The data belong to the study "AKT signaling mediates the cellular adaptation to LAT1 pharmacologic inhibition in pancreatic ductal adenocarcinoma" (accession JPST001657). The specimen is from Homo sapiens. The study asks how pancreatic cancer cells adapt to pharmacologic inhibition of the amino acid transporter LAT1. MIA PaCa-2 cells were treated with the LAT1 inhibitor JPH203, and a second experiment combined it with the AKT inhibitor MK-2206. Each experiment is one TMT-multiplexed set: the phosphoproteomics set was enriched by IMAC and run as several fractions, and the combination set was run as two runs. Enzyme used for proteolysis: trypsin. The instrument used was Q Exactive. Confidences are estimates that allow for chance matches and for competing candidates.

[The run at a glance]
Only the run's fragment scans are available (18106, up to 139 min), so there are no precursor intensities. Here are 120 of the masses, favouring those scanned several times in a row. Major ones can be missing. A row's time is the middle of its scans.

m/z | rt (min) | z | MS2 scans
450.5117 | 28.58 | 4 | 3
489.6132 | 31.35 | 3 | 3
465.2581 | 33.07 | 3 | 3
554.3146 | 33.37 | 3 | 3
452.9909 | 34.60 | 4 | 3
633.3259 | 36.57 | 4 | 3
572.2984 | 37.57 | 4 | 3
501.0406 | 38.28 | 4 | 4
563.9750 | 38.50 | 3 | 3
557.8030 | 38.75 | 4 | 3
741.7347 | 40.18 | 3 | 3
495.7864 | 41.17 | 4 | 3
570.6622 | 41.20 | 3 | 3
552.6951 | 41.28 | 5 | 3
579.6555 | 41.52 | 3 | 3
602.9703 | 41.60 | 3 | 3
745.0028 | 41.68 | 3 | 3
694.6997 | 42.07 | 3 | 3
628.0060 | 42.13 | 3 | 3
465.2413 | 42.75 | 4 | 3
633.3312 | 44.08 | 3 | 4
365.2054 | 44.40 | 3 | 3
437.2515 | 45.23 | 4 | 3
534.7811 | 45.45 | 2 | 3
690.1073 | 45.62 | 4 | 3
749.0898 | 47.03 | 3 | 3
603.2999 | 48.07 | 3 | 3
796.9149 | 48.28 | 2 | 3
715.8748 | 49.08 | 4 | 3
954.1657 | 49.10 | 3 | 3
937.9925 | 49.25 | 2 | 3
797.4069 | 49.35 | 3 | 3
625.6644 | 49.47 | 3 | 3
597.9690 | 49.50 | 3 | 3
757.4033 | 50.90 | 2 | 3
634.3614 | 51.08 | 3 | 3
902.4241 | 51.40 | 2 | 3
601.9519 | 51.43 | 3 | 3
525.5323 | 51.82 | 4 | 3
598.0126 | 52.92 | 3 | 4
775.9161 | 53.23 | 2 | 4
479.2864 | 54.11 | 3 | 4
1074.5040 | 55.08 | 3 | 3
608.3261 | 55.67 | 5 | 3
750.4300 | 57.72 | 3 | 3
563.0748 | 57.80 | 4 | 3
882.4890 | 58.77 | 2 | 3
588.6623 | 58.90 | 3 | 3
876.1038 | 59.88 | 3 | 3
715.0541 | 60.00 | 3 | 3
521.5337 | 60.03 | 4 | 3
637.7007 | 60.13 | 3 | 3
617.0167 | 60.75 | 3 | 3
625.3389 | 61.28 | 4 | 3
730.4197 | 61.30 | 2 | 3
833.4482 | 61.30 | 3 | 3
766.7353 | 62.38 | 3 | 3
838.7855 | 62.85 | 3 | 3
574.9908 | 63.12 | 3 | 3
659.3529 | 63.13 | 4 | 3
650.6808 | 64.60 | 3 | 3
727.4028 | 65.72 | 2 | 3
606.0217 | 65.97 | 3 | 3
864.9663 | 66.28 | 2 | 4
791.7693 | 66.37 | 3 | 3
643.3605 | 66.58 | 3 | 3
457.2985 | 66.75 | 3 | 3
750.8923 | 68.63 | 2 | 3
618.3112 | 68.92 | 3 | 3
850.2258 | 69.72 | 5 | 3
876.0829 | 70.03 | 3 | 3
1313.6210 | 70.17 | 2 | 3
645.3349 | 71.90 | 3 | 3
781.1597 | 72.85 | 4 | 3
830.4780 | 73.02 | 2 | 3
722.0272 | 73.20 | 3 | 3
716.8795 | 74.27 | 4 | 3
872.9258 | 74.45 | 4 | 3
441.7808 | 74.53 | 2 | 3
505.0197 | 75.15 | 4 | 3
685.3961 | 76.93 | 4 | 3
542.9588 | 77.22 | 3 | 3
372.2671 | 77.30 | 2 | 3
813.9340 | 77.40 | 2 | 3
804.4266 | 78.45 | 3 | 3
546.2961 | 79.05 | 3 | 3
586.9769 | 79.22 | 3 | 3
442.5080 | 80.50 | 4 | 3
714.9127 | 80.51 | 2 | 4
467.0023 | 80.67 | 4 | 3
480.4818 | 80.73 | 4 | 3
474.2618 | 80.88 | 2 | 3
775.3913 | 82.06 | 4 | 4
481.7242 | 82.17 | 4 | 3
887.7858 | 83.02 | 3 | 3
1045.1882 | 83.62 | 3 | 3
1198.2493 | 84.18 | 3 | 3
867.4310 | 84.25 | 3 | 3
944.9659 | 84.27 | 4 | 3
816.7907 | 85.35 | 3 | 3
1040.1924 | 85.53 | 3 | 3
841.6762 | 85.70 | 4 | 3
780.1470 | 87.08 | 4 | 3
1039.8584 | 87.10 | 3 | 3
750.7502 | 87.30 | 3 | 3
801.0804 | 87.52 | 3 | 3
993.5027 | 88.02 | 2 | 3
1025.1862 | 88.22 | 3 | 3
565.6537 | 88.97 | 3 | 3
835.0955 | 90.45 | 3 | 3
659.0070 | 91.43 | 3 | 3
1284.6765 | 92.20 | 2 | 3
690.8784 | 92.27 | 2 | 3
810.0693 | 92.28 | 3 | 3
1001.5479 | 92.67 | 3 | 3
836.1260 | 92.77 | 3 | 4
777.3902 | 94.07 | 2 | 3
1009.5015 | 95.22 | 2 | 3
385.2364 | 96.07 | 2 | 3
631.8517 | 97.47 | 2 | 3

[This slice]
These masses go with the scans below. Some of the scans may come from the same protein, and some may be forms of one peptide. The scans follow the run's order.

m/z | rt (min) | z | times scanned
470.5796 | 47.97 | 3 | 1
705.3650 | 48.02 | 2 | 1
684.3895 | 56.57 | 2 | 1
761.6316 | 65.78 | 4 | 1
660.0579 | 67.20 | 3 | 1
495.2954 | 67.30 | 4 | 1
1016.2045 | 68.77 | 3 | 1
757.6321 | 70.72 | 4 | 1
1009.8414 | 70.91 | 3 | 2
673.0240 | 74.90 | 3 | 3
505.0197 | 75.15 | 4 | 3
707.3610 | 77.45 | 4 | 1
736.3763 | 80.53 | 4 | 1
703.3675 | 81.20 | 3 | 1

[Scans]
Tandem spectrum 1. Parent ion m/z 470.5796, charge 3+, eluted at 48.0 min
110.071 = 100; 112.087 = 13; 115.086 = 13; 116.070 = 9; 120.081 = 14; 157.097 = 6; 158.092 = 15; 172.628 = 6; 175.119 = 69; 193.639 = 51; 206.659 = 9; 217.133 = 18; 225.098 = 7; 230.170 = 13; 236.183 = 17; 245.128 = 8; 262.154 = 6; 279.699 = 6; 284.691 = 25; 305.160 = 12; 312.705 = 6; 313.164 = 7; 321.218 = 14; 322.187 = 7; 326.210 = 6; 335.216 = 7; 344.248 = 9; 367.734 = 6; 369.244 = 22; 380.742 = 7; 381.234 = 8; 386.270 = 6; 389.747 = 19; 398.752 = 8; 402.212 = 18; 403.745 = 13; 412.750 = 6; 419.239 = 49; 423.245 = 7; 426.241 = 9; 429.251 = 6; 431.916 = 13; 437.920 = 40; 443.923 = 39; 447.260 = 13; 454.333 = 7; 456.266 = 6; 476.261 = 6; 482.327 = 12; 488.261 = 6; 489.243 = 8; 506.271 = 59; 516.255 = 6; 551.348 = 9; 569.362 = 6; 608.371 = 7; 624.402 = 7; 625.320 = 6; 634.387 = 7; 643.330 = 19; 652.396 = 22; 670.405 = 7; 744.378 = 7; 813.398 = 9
Proposed peptide: [TMT6plex]-RLS[Phospho]THSPFR, 0.98
Marked peaks:
110.071 imm. H
175.119 y(1)
506.271 y(4)
193.639 b(1)²⁺
419.239 y(3)
437.920 parent-H3PO4³⁺
284.691 b(3)-H3PO4²⁺
643.330 y(5)
402.212 y(3)-NH3
158.092 y(1)-NH3
120.081 imm. F
403.745 b(5)-H3PO4²⁺
447.260 b(6)-H3PO4²⁺
230.170 tag ion
112.087 imm. R-NH3
305.160 y(2)-NH3
482.327 b(2)-NH3
813.398 y(7)-H3PO4
245.128 y(4)-NH3²⁺
489.243 y(4)-NH3
313.164 y(5)-H2O²⁺
335.216 b(4)-H3PO4²⁺
322.187 y(2)
225.098 internal-HS
744.378 y(6)
386.270 b(1)
625.320 y(5)-H2O
488.261 y(4)-H2O

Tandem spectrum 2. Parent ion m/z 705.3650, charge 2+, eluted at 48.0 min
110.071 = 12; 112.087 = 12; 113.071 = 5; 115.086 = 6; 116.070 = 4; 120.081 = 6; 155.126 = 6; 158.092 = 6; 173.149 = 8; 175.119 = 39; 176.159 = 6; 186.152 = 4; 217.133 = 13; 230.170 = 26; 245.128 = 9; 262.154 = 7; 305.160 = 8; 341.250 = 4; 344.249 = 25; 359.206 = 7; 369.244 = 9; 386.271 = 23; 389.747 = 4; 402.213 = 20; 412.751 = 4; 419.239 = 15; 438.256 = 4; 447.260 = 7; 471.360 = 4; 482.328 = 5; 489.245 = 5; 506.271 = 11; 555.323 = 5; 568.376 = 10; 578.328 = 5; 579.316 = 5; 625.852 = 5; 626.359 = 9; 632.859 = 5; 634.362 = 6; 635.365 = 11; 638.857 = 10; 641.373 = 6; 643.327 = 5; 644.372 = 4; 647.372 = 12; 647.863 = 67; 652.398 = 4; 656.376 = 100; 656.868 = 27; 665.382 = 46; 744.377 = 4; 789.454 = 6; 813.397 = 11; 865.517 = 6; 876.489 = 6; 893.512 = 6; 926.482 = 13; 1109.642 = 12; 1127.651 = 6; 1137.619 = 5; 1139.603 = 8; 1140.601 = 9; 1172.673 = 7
Same neutral mass as scan 1, in a different charge state and at about the same time. Shared peaks include that scan's b(1), y(1), y(3), y(4), y(5) and y(6).
Proposed peptide: [TMT6plex]-RLS[Phospho]THSPFR, 0.98
Marked peaks:
656.376 parent-H3PO4²⁺
175.119 y(1)
230.170 tag ion
386.271 b(1)
402.213 y(3)-NH3
419.239 y(3)
926.482 y(8)-H3PO4
110.071 imm. H
112.087 imm. R-NH3
813.397 y(7)-H3PO4
506.271 y(4)
568.376 b(3)-H3PO4
245.128 y(4)-NH3²⁺
305.160 y(2)-NH3
447.260 b(6)-H3PO4²⁺
158.092 y(1)-NH3
120.081 imm. F
893.512 b(6)-H3PO4
643.327 y(5)
489.245 y(4)-NH3
482.328 b(2)-NH3
744.377 y(6)
471.360 a(2)

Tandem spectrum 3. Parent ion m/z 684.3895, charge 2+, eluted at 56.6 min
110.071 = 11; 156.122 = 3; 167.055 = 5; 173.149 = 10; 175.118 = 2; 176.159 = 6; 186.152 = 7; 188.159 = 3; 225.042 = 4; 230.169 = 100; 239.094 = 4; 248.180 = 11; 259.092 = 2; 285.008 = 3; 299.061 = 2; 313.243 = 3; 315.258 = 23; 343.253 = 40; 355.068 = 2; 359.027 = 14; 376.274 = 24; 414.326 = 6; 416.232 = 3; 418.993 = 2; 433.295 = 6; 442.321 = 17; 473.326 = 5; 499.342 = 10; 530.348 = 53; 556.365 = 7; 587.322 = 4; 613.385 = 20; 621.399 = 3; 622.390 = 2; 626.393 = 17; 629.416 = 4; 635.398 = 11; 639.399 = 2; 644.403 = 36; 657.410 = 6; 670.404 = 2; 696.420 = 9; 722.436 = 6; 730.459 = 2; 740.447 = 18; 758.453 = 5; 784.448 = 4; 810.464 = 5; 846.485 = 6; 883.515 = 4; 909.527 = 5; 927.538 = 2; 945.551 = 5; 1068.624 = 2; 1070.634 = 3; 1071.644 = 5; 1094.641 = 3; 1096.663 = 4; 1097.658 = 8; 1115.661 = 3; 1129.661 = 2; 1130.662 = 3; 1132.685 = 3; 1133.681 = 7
Proposed peptide: [TMT6plex]-LVGGTT[Phospho]PGK[TMT6plex], 0.99
Marked peaks:
230.169 tag ion
530.348 y(3)
343.253 b(1)
376.274 y(1)
315.258 a(1)
613.385 y(4)-H3PO4
740.447 b(6)-H3PO4
442.321 b(2)
635.398 parent-H3PO4²⁺
499.342 b(3)
556.365 b(4)
433.295 y(2)
657.410 b(5)
414.326 a(2)
629.416 a(5)
927.538 y(8)-H3PO4
639.399 b(5)-H2O

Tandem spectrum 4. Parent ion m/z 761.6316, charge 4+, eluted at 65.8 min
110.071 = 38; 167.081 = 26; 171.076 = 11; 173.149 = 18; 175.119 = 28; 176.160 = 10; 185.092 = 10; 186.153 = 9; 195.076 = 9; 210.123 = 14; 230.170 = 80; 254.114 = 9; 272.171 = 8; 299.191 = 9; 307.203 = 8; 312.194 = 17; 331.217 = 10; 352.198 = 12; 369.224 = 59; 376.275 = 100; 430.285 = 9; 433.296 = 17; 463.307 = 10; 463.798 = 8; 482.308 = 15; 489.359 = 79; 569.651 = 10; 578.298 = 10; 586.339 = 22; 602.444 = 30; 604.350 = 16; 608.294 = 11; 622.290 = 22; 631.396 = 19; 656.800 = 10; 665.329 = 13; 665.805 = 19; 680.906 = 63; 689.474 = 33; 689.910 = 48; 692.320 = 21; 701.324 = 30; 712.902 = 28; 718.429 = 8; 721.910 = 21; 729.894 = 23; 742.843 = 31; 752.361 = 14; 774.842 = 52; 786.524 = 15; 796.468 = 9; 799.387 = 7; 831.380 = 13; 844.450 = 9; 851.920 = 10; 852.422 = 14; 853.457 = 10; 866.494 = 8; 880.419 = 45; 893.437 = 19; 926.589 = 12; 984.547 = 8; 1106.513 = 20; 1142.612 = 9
Proposed peptide: [TMT6plex]-SSSSSSQPEHSAM[Oxidation]LVSTAAS[Phospho]PSLIK[TMT6plex], 0.95
Marked peaks:
376.275 y(1)
230.170 tag ion
489.359 y(2)
774.842 b(13)²⁺
880.419 b(7)
110.071 imm. H
689.474 y(4)
602.444 y(3)
701.324 b(12)²⁺
167.081 internal-PS-H2O
622.290 b(10)²⁺
692.320 b(12)-H2O²⁺
1106.513 b(9)
665.805 b(11)²⁺
786.524 y(5)
752.361 b(6)
852.422 a(7)
665.329 b(5)
831.380 b(14)²⁺
926.589 y(7)-H3PO4
185.092 internal-PS
656.800 b(11)-H2O²⁺
578.298 b(4)
463.798 y(7)-H3PO4²⁺

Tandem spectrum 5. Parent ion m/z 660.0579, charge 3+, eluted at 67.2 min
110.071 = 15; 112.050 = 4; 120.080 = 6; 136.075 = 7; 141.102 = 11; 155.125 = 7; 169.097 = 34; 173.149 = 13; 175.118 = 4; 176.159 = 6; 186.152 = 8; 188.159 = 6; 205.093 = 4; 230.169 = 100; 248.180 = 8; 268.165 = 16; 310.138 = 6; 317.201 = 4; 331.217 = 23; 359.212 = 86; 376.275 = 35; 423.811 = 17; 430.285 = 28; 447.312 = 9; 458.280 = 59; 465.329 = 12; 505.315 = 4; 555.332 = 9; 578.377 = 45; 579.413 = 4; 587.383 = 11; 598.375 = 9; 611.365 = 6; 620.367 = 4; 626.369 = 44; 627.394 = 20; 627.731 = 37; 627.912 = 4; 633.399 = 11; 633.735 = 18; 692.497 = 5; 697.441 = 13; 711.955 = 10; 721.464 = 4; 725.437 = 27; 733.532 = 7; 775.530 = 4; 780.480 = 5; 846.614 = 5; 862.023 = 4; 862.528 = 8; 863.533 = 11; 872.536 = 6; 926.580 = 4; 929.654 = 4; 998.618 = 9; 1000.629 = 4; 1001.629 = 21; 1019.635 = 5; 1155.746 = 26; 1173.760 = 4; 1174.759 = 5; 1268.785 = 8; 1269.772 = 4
Proposed peptide: [TMT6plex]-EVPAVPET[Phospho]LK[TMT6plex]K[TMT6plex], 0.99
Marked peaks:
230.169 tag ion
359.212 b(1)
458.280 b(2)
578.377 y(6)-H3PO4²⁺
626.369 b(4)
627.731 parent-H3PO4³⁺ iso1
376.275 y(1)
169.097 internal-PA
430.285 a(2)
725.437 b(5)
1155.746 y(6)-H3PO4
331.217 a(1)
627.394 parent-H3PO4³⁺
423.811 y(3)²⁺
268.165 internal-VPA
697.441 a(5)
465.329 y(4)-H3PO4²⁺
141.102 internal-PA-CO
711.955 y(9)-H3PO4²⁺
598.375 a(4)
555.332 b(3)
733.532 y(2)
846.614 y(3)
627.912 y(7)-H3PO4²⁺
929.654 y(4)-H3PO4
505.315 y(4)-H2O²⁺

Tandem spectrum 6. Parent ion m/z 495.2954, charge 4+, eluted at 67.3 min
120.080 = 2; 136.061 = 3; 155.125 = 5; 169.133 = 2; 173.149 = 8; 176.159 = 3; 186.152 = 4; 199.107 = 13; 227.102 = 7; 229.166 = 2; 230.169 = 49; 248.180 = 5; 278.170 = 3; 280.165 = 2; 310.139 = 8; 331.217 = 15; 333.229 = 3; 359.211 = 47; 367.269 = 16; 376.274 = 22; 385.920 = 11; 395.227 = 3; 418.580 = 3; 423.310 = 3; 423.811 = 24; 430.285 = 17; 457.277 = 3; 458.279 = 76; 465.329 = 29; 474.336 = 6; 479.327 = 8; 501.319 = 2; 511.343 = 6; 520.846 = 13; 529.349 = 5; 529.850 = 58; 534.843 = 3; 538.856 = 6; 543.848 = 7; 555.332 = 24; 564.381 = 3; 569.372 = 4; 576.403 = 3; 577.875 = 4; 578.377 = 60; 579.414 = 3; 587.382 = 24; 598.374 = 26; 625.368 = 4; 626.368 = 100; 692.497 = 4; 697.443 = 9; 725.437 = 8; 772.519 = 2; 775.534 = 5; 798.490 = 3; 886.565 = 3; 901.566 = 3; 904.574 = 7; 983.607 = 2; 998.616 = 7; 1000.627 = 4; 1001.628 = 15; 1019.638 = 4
Same neutral mass as scan 5, at another charge and at about the same time. The peaks in common include that scan's b(1), b(2), b(3), b(4), b(5), y(1) and y(3)²⁺.
Proposed peptide: [TMT6plex]-EVPAVPET[Phospho]LK[TMT6plex]K[TMT6plex], 0.99
Marked peaks:
626.368 b(4)
458.279 b(2)
578.377 y(6)-H3PO4²⁺
529.850 y(5)-H3PO4²⁺
230.169 tag ion
359.211 b(1)
465.329 y(4)-H3PO4²⁺
598.374 a(4)
423.811 y(3)²⁺
555.332 b(3)
376.274 y(1)
430.285 a(2)
367.269 y(2)²⁺
331.217 a(1)
199.107 internal-PE-CO
697.443 a(5)
725.437 b(5)
227.102 internal-PE
418.580 y(6)³⁺

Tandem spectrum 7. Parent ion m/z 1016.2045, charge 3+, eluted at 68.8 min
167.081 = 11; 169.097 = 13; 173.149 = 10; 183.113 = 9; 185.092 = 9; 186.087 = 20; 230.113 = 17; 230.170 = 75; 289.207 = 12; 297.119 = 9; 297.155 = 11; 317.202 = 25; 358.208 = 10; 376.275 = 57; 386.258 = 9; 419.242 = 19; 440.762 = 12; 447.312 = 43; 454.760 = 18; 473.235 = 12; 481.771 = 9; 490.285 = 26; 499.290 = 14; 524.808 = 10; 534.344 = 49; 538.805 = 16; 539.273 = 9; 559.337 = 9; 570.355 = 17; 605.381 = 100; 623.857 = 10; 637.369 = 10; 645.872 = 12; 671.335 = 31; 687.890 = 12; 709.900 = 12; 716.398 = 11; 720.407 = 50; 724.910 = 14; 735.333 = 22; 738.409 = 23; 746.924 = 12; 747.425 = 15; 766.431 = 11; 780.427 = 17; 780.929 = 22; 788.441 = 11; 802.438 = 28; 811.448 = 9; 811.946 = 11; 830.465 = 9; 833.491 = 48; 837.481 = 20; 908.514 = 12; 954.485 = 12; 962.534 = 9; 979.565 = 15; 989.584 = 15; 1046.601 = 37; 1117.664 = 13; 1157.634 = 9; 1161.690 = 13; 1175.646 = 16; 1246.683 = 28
Proposed peptide: [TMT6plex]-SPRPTS[Phospho]APAITQGQVAEGGVLDASAK[TMT6plex], 0.75; else [TMT6plex]-SPRPT[Phospho]SAPAITQGQVAEGGVLDASAK[TMT6plex], 0.25
Same sequence; the site is what is uncertain.
Marked peaks under the best match:
605.381 y(4)
230.170 tag ion
376.275 y(1)
720.407 y(5)
534.344 y(3)
833.491 y(6)
447.312 y(2)
1046.601 y(9)
802.438 b(14)-H3PO4²⁺
1246.683 y(11)
317.202 b(1)
738.409 b(13)-H3PO4²⁺
837.481 b(6)-H3PO4
186.087 internal-QG
419.242 b(6)-H3PO4²⁺
454.760 b(7)-H3PO4²⁺
230.113 internal-TQ
570.355 b(3)
1175.646 y(10)
538.805 b(9)-H3PO4²⁺
989.584 y(8)
169.097 internal-AP
289.207 a(1)
645.872 b(11)-H3PO4²⁺
908.514 b(7)-H3PO4
709.900 b(12)-H3PO4²⁺
1157.634 y(10)-H2O
386.258 a(2)

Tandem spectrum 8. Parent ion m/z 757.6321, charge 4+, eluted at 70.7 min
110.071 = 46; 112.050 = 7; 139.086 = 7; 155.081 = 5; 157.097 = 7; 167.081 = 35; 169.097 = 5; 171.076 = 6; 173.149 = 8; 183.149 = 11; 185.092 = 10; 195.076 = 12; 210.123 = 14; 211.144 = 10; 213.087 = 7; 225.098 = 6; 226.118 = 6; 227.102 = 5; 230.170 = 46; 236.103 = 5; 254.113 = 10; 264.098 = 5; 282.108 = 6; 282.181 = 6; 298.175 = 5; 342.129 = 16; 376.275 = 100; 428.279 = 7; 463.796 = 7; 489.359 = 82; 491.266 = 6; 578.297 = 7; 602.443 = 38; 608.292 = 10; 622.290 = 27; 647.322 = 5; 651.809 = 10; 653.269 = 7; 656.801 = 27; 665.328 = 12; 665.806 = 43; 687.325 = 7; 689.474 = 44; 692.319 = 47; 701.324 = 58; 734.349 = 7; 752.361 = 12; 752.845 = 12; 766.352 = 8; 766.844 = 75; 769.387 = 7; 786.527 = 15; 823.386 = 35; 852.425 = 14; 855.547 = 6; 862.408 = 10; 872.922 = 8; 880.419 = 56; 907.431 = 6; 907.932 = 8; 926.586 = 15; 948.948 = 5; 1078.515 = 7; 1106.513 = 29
Relative to scan 4, this peptide measures about 16.00 Da lighter. The peaks in common include scan 4's b(10)²⁺, b(11)²⁺, b(12)²⁺, y(1), y(2), y(3), y(4) and y(5). Moved by the same mass, divided by the ion's charge: that scan's b(13)²⁺ to 766.844, b(14)²⁺ to 823.386.
Proposed peptide: [TMT6plex]-SSSSSSQPEHSAMLVSTAAS[Phospho]PSLIK[TMT6plex], 0.99
Marked peaks:
376.275 y(1)
489.359 y(2)
766.844 b(13)²⁺
701.324 b(12)²⁺
880.419 b(7)
692.319 b(12)-H2O²⁺
230.170 tag ion
110.071 imm. H
689.474 y(4)
665.806 b(11)²⁺
602.443 y(3)
823.386 b(14)²⁺
167.081 internal-PS-H2O
1106.513 b(9)
656.801 b(11)-H2O²⁺
622.290 b(10)²⁺
926.586 y(7)-H3PO4
786.527 y(5)
852.425 a(7)
752.361 b(6)
665.328 b(5)
862.408 b(7)-H2O
185.092 internal-PS
872.922 b(15)²⁺
907.932 b(16)-NH3²⁺
734.349 b(6)-H2O
428.279 y(6)-H3PO4²⁺
578.297 b(4)
157.097 internal-PS-CO
653.269 internal-PEHSAM
463.796 y(7)-H3PO4²⁺
1078.515 a(9)
491.266 b(3)
907.431 b(16)-H2O²⁺
225.098 internal-HS
855.547 y(6)-H3PO4
226.118 internal-QP
227.102 internal-PE
298.175 internal-PSL
647.322 b(5)-H2O

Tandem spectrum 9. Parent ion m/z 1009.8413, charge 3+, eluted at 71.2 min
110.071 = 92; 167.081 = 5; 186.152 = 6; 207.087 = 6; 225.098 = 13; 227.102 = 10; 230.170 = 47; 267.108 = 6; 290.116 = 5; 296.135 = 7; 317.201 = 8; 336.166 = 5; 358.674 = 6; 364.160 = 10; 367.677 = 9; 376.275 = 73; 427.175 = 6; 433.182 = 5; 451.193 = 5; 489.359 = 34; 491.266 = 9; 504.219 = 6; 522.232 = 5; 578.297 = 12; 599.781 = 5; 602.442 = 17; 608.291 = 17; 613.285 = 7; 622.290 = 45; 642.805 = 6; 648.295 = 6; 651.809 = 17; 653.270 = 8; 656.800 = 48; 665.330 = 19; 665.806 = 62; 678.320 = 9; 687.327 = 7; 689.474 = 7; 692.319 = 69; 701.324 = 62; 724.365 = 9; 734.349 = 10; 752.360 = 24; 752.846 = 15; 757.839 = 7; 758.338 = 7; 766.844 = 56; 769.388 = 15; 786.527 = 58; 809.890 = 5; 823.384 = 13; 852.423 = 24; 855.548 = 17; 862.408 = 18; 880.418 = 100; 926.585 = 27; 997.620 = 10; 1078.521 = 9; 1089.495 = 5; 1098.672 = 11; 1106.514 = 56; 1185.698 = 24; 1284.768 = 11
Same neutral mass as scan 8, in a different charge state and at about the same time. The peaks in common include scan 8's b(12)²⁺, b(13)²⁺, b(14)²⁺, y(1), y(2), y(3), y(4) and y(5).
Proposed peptide: [TMT6plex]-SSSSSSQPEHSAMLVSTAAS[Phospho]PSLIK[TMT6plex], 0.99
Marked peaks:
880.418 b(7)
110.071 imm. H
376.275 y(1)
692.319 b(12)-H2O²⁺
665.806 b(11)²⁺
701.324 b(12)²⁺
786.527 y(5)
766.844 b(13)²⁺
1106.514 b(9)
656.800 b(11)-H2O²⁺
230.170 tag ion
622.290 b(10)²⁺
489.359 y(2)
926.585 y(7)-H3PO4
752.360 b(6)
852.423 a(7)
1185.698 y(10)-H3PO4
665.330 b(5)
862.408 b(7)-H2O
855.548 y(6)-H3PO4
602.442 y(3)
823.384 b(14)²⁺
225.098 internal-HS
578.297 b(4)
1098.672 y(9)-H3PO4
1284.768 y(11)-H3PO4
997.620 y(8)-H3PO4
227.102 internal-PE
364.160 internal-PEH
734.349 b(6)-H2O
1078.521 a(9)
724.365 a(6)
491.266 b(3)
317.201 b(1)
653.270 internal-PEHSAM
758.338 b(13)-NH3²⁺
689.474 y(4)
613.285 b(10)-H2O²⁺
757.839 b(13)-H2O²⁺
296.135 internal-HSA
207.087 internal-HS-H2O
267.108 internal-EH
427.175 internal-HSAM
522.232 internal-PEHSA
290.116 internal-SAM
451.193 internal-PEHS
1089.495 b(9)-NH3

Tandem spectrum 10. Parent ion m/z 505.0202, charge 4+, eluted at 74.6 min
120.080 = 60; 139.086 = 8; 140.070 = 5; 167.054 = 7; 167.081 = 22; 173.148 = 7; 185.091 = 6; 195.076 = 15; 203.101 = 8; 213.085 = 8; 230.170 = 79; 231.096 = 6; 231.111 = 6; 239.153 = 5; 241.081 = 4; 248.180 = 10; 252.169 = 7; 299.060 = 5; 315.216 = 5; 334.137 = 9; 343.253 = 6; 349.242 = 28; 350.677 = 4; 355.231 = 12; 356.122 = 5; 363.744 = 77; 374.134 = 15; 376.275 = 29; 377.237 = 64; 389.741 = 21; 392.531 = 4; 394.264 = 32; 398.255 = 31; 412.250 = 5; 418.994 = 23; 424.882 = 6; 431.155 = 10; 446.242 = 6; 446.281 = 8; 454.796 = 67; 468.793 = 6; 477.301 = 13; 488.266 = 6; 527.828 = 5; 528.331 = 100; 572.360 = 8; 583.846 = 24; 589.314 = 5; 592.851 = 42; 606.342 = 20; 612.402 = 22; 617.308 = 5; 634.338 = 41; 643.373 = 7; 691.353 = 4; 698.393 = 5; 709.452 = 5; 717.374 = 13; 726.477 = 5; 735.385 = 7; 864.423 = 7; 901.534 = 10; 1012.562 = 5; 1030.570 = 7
Proposed peptide: [TMT6plex]-FQETEFLS[Phospho]PPRK[TMT6plex], 0.99
Marked peaks:
528.331 y(7)-H3PO4²⁺
230.170 tag ion
363.744 y(4)²⁺
454.796 y(6)-H3PO4²⁺
377.237 b(1)
120.080 imm. F
592.851 y(8)-H3PO4²⁺
634.338 b(3)
398.255 y(5)-H3PO4²⁺
376.275 y(1)
349.242 a(1)
612.402 y(3)-NH3
606.342 a(3)
717.374 b(4)-H2O
477.301 a(2)
355.231 y(4)-NH3²⁺
213.085 internal-ET-H2O
203.101 internal-ET-CO
735.385 b(4)
864.423 b(5)
643.373 y(9)-H3PO4²⁺
488.266 b(2)-NH3
231.096 internal-ET
726.477 y(4)
617.308 b(3)-NH3
315.216 y(3)²⁺
709.452 y(4)-NH3

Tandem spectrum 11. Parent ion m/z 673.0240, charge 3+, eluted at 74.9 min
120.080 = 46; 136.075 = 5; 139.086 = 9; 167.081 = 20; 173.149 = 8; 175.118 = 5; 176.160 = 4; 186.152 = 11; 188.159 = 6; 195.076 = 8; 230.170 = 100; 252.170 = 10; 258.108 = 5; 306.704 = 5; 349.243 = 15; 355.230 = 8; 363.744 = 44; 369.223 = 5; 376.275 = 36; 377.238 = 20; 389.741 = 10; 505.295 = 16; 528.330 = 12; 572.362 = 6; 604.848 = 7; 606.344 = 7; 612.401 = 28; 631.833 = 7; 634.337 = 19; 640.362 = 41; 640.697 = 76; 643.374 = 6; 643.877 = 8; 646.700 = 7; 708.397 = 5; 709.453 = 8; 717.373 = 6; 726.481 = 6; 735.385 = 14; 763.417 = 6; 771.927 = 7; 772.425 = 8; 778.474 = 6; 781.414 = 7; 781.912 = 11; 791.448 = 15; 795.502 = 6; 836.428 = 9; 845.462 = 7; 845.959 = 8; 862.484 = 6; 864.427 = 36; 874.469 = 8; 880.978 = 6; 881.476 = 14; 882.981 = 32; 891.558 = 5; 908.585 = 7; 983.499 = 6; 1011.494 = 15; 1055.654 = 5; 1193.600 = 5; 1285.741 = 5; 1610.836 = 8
The same neutral mass as scan 10, at another charge and at about the same time. Shared peaks include scan 10's b(1), b(3), b(4), b(5), y(1), y(4) and y(4)²⁺.
Proposed peptide: [TMT6plex]-FQETEFLS[Phospho]PPRK[TMT6plex], 0.99
Marked peaks:
230.170 tag ion
640.697 parent-H3PO4³⁺ iso1
120.080 imm. F
363.744 y(4)²⁺
640.362 parent-H3PO4³⁺
376.275 y(1)
864.427 b(5)
612.401 y(3)-NH3
377.238 b(1)
634.337 b(3)
505.295 b(2)
1011.494 b(6)
349.243 a(1)
735.385 b(4)
528.330 y(7)-H3PO4²⁺
836.428 a(5)
772.425 y(11)-H3PO4²⁺ iso1
355.230 y(4)-NH3²⁺
643.877 y(9)-H3PO4²⁺ iso1
709.453 y(4)-NH3
908.585 y(6)-H3PO4
771.927 y(11)-H3PO4²⁺
606.344 a(3)
717.373 b(4)-H2O
726.481 y(4)
643.374 y(9)-H3PO4²⁺
983.499 a(6)
795.502 y(5)-H3PO4
1285.741 y(9)-H3PO4
306.704 y(3)-NH3²⁺
1193.600 b(8)-H3PO4
1055.654 y(7)-H3PO4
258.108 internal-QE

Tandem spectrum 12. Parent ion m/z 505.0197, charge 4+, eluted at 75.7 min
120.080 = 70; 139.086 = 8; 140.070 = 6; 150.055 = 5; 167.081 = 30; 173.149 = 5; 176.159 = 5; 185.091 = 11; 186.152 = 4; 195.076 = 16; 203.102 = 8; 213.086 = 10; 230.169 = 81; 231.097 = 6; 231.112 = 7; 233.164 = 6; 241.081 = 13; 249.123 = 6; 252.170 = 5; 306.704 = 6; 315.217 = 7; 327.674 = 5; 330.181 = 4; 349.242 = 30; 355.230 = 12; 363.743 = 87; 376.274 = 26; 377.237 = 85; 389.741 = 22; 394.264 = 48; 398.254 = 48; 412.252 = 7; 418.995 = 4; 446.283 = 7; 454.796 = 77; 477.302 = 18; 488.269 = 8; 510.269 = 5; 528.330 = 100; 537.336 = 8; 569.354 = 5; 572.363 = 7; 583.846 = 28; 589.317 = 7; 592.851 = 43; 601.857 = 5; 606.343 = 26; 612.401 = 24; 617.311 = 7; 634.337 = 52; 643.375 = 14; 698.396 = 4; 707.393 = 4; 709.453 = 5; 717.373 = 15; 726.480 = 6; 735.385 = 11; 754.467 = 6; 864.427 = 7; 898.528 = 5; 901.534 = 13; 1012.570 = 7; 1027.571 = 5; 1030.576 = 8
The same neutral mass as scan 11, in a different charge state. Shared peaks include that scan's b(1), b(3), b(4), b(5), y(1), y(4) and y(4)²⁺.
Proposed peptide: [TMT6plex]-FQETEFLS[Phospho]PPRK[TMT6plex], 0.99
Marked peaks:
528.330 y(7)-H3PO4²⁺
363.743 y(4)²⁺
377.237 b(1)
230.169 tag ion
454.796 y(6)-H3PO4²⁺
120.080 imm. F
634.337 b(3)
398.254 y(5)-H3PO4²⁺
592.851 y(8)-H3PO4²⁺
349.242 a(1)
606.343 a(3)
376.274 y(1)
612.401 y(3)-NH3
477.302 a(2)
717.373 b(4)-H2O
643.375 y(9)-H3PO4²⁺
355.230 y(4)-NH3²⁺
735.385 b(4)
213.086 internal-ET-H2O
488.269 b(2)-NH3
203.102 internal-ET-CO
315.217 y(3)²⁺
864.427 b(5)
617.311 b(3)-NH3
726.480 y(4)
306.704 y(3)-NH3²⁺
231.097 internal-ET
709.453 y(4)-NH3
707.393 a(4)

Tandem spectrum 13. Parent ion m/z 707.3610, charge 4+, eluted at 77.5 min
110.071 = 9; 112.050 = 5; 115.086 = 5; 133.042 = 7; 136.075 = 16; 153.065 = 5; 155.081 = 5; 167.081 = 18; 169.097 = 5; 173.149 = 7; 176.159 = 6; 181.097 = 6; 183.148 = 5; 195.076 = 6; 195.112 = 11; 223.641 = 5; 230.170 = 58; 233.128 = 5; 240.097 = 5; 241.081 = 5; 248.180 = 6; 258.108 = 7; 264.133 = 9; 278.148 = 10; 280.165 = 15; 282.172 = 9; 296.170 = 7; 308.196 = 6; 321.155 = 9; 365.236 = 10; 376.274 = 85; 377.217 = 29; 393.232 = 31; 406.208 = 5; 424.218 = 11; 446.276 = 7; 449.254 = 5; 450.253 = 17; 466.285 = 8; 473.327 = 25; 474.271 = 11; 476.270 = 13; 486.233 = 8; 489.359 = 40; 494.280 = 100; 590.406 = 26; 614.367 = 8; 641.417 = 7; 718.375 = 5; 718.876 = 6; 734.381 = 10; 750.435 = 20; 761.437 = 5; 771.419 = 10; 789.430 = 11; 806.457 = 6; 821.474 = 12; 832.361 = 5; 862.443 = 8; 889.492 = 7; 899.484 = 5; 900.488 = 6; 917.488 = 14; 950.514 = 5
Proposed peptide: [TMT6plex]-YTPPTQPPIS[Phospho]PPYQEAC[Carbamidomethyl]TLK[TMT6plex], 0.95
Marked peaks:
494.280 b(2)
376.274 y(1)
230.170 tag ion
489.359 y(2)
393.232 b(1)
590.406 y(3)
750.435 y(4)
136.075 imm. Y
917.488 b(6)
476.270 b(2)-H2O
821.474 y(5)
424.218 internal-PPTQ
789.430 b(5)
195.112 internal-PP
771.419 b(5)-H2O
365.236 a(1)
486.233 internal-PPYQ
466.285 a(2)
133.042 imm. C(cam)
889.492 a(6)
258.108 internal-QE
308.196 internal-PPI
900.488 b(6)-H2O iso1
718.876 y(10)²⁺ iso1
950.514 y(6)
718.375 y(10)²⁺
899.484 b(6)-H2O
761.437 a(5)
240.097 internal-QE-H2O

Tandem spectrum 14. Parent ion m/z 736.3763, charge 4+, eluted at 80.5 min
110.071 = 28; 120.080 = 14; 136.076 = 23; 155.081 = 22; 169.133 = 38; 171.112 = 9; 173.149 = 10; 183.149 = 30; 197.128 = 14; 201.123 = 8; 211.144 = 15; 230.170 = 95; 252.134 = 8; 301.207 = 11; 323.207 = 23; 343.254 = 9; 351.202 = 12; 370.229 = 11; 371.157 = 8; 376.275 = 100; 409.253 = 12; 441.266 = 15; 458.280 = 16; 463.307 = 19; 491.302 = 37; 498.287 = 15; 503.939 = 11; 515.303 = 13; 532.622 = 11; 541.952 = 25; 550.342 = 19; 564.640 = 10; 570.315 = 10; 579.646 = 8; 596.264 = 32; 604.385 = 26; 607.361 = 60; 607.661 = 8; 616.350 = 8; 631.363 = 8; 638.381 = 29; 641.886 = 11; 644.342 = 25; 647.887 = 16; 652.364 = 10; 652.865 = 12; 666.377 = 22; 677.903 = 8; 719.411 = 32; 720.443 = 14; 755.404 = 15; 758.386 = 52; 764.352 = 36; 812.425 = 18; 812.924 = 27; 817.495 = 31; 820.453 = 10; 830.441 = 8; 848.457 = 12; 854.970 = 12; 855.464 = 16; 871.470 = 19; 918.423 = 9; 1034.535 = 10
Proposed peptide: [TMT6plex]-LDGENIYIRHS[Phospho]NLM[Oxidation]LEDLDK[TMT6plex], 0.99
Marked peaks:
376.275 y(1)
230.170 tag ion
758.386 b(5)
491.302 y(2)
719.411 y(4)
110.071 imm. H
812.924 b(12)-H3PO4²⁺ iso1
604.385 y(3)
644.342 b(4)
136.076 imm. Y
871.470 b(6)
812.425 b(12)-H3PO4²⁺
458.280 b(2)
755.404 b(11)-H3PO4²⁺
515.303 b(3)
848.457 y(5)
351.202 y(4)-H2O²⁺
652.865 b(9)²⁺ iso1
652.364 b(9)²⁺
570.315 internal-YIRH
1034.535 b(7)
343.254 b(1)
830.441 y(5)-H2O
616.350 a(4)

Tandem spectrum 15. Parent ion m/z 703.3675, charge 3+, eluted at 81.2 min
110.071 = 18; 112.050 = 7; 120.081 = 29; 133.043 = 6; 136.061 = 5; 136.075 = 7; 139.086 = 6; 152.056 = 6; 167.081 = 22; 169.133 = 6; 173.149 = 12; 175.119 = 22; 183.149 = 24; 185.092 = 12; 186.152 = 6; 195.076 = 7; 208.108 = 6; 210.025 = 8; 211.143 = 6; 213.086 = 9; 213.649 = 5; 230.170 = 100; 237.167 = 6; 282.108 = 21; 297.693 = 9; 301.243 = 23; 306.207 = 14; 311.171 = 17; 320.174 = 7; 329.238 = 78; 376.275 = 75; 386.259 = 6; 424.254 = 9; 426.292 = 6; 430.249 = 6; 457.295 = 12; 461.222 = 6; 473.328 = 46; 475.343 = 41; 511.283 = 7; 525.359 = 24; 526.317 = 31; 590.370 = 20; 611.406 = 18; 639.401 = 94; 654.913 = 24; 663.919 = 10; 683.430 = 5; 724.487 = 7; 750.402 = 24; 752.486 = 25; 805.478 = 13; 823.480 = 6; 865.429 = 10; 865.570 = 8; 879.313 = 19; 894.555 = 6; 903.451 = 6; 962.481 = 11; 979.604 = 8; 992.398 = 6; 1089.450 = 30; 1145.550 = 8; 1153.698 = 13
Proposed peptide: [TMT6plex]-VPVNLLNS[Phospho]PDC[Carbamidomethyl]DVK[TMT6plex], 0.99
Marked peaks:
230.170 tag ion
639.401 b(4)
329.238 b(1)
376.275 y(1)
475.343 y(2)
752.486 b(5)
750.402 y(4)
525.359 b(3)
301.243 a(1)
590.370 y(3)
611.406 a(4)
311.171 internal-PVN
962.481 y(6)
865.429 y(5)
424.254 internal-PVNL
979.604 b(7)
865.570 b(6)
1145.550 y(8)-H3PO4
724.487 a(5)
133.043 imm. C(cam)
426.292 b(2)

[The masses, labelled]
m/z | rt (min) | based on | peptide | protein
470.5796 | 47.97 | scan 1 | [TMT6plex]-RLS[Phospho]THSPFR | EPB41
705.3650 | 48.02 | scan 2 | [TMT6plex]-RLS[Phospho]THSPFR | EPB41
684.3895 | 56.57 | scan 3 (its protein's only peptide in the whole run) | [TMT6plex]-LVGGTT[Phospho]PGK[TMT6plex] | SUCLG1 (rests on one peptide)
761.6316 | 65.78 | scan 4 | [TMT6plex]-SSSSSSQPEHSAM[Oxidation]LVSTAAS[Phospho]PSLIK[TMT6plex] | TMPO
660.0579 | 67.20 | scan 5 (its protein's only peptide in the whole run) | [TMT6plex]-EVPAVPET[Phospho]LK[TMT6plex]K[TMT6plex] | RPL7 (rests on one peptide)
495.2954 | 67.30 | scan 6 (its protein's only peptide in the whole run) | [TMT6plex]-EVPAVPET[Phospho]LK[TMT6plex]K[TMT6plex] | RPL7 (rests on one peptide)
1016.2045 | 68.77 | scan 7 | [TMT6plex]-SPRPTS[Phospho]APAITQGQVAEGGVLDASAK[TMT6plex] (site uncertain) | EPB41
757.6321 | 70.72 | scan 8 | [TMT6plex]-SSSSSSQPEHSAMLVSTAAS[Phospho]PSLIK[TMT6plex] | TMPO
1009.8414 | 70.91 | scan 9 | [TMT6plex]-SSSSSSQPEHSAMLVSTAAS[Phospho]PSLIK[TMT6plex] | TMPO
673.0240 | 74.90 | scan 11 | [TMT6plex]-FQETEFLS[Phospho]PPRK[TMT6plex] | TMPO
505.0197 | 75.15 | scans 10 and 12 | [TMT6plex]-FQETEFLS[Phospho]PPRK[TMT6plex] | TMPO
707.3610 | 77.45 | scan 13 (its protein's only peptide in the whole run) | [TMT6plex]-YTPPTQPPIS[Phospho]PPYQEAC[Carbamidomethyl]TLK[TMT6plex] | FTSJ1 (rests on one peptide)
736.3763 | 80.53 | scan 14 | [TMT6plex]-LDGENIYIRHS[Phospho]NLM[Oxidation]LEDLDK[TMT6plex] | EPB41
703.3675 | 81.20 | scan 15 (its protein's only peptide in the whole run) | [TMT6plex]-VPVNLLNS[Phospho]PDC[Carbamidomethyl]DVK[TMT6plex] | TTK (rests on one peptide)

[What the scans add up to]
- Scans 1, 2, 7 and 14: 3 peptides of Protein 4.1 (EPB41, P11171). These scans cover residues 555-580, 654-673 and 707-715 of its 864 residues.
- Scans 4, 8, 9, 10, 11 and 12: 2 peptides of Lamina-associated polypeptide 2, isoform alpha (TMPO, P42166). These scans cover residues 291-315 and 417-428 of its 694 residues.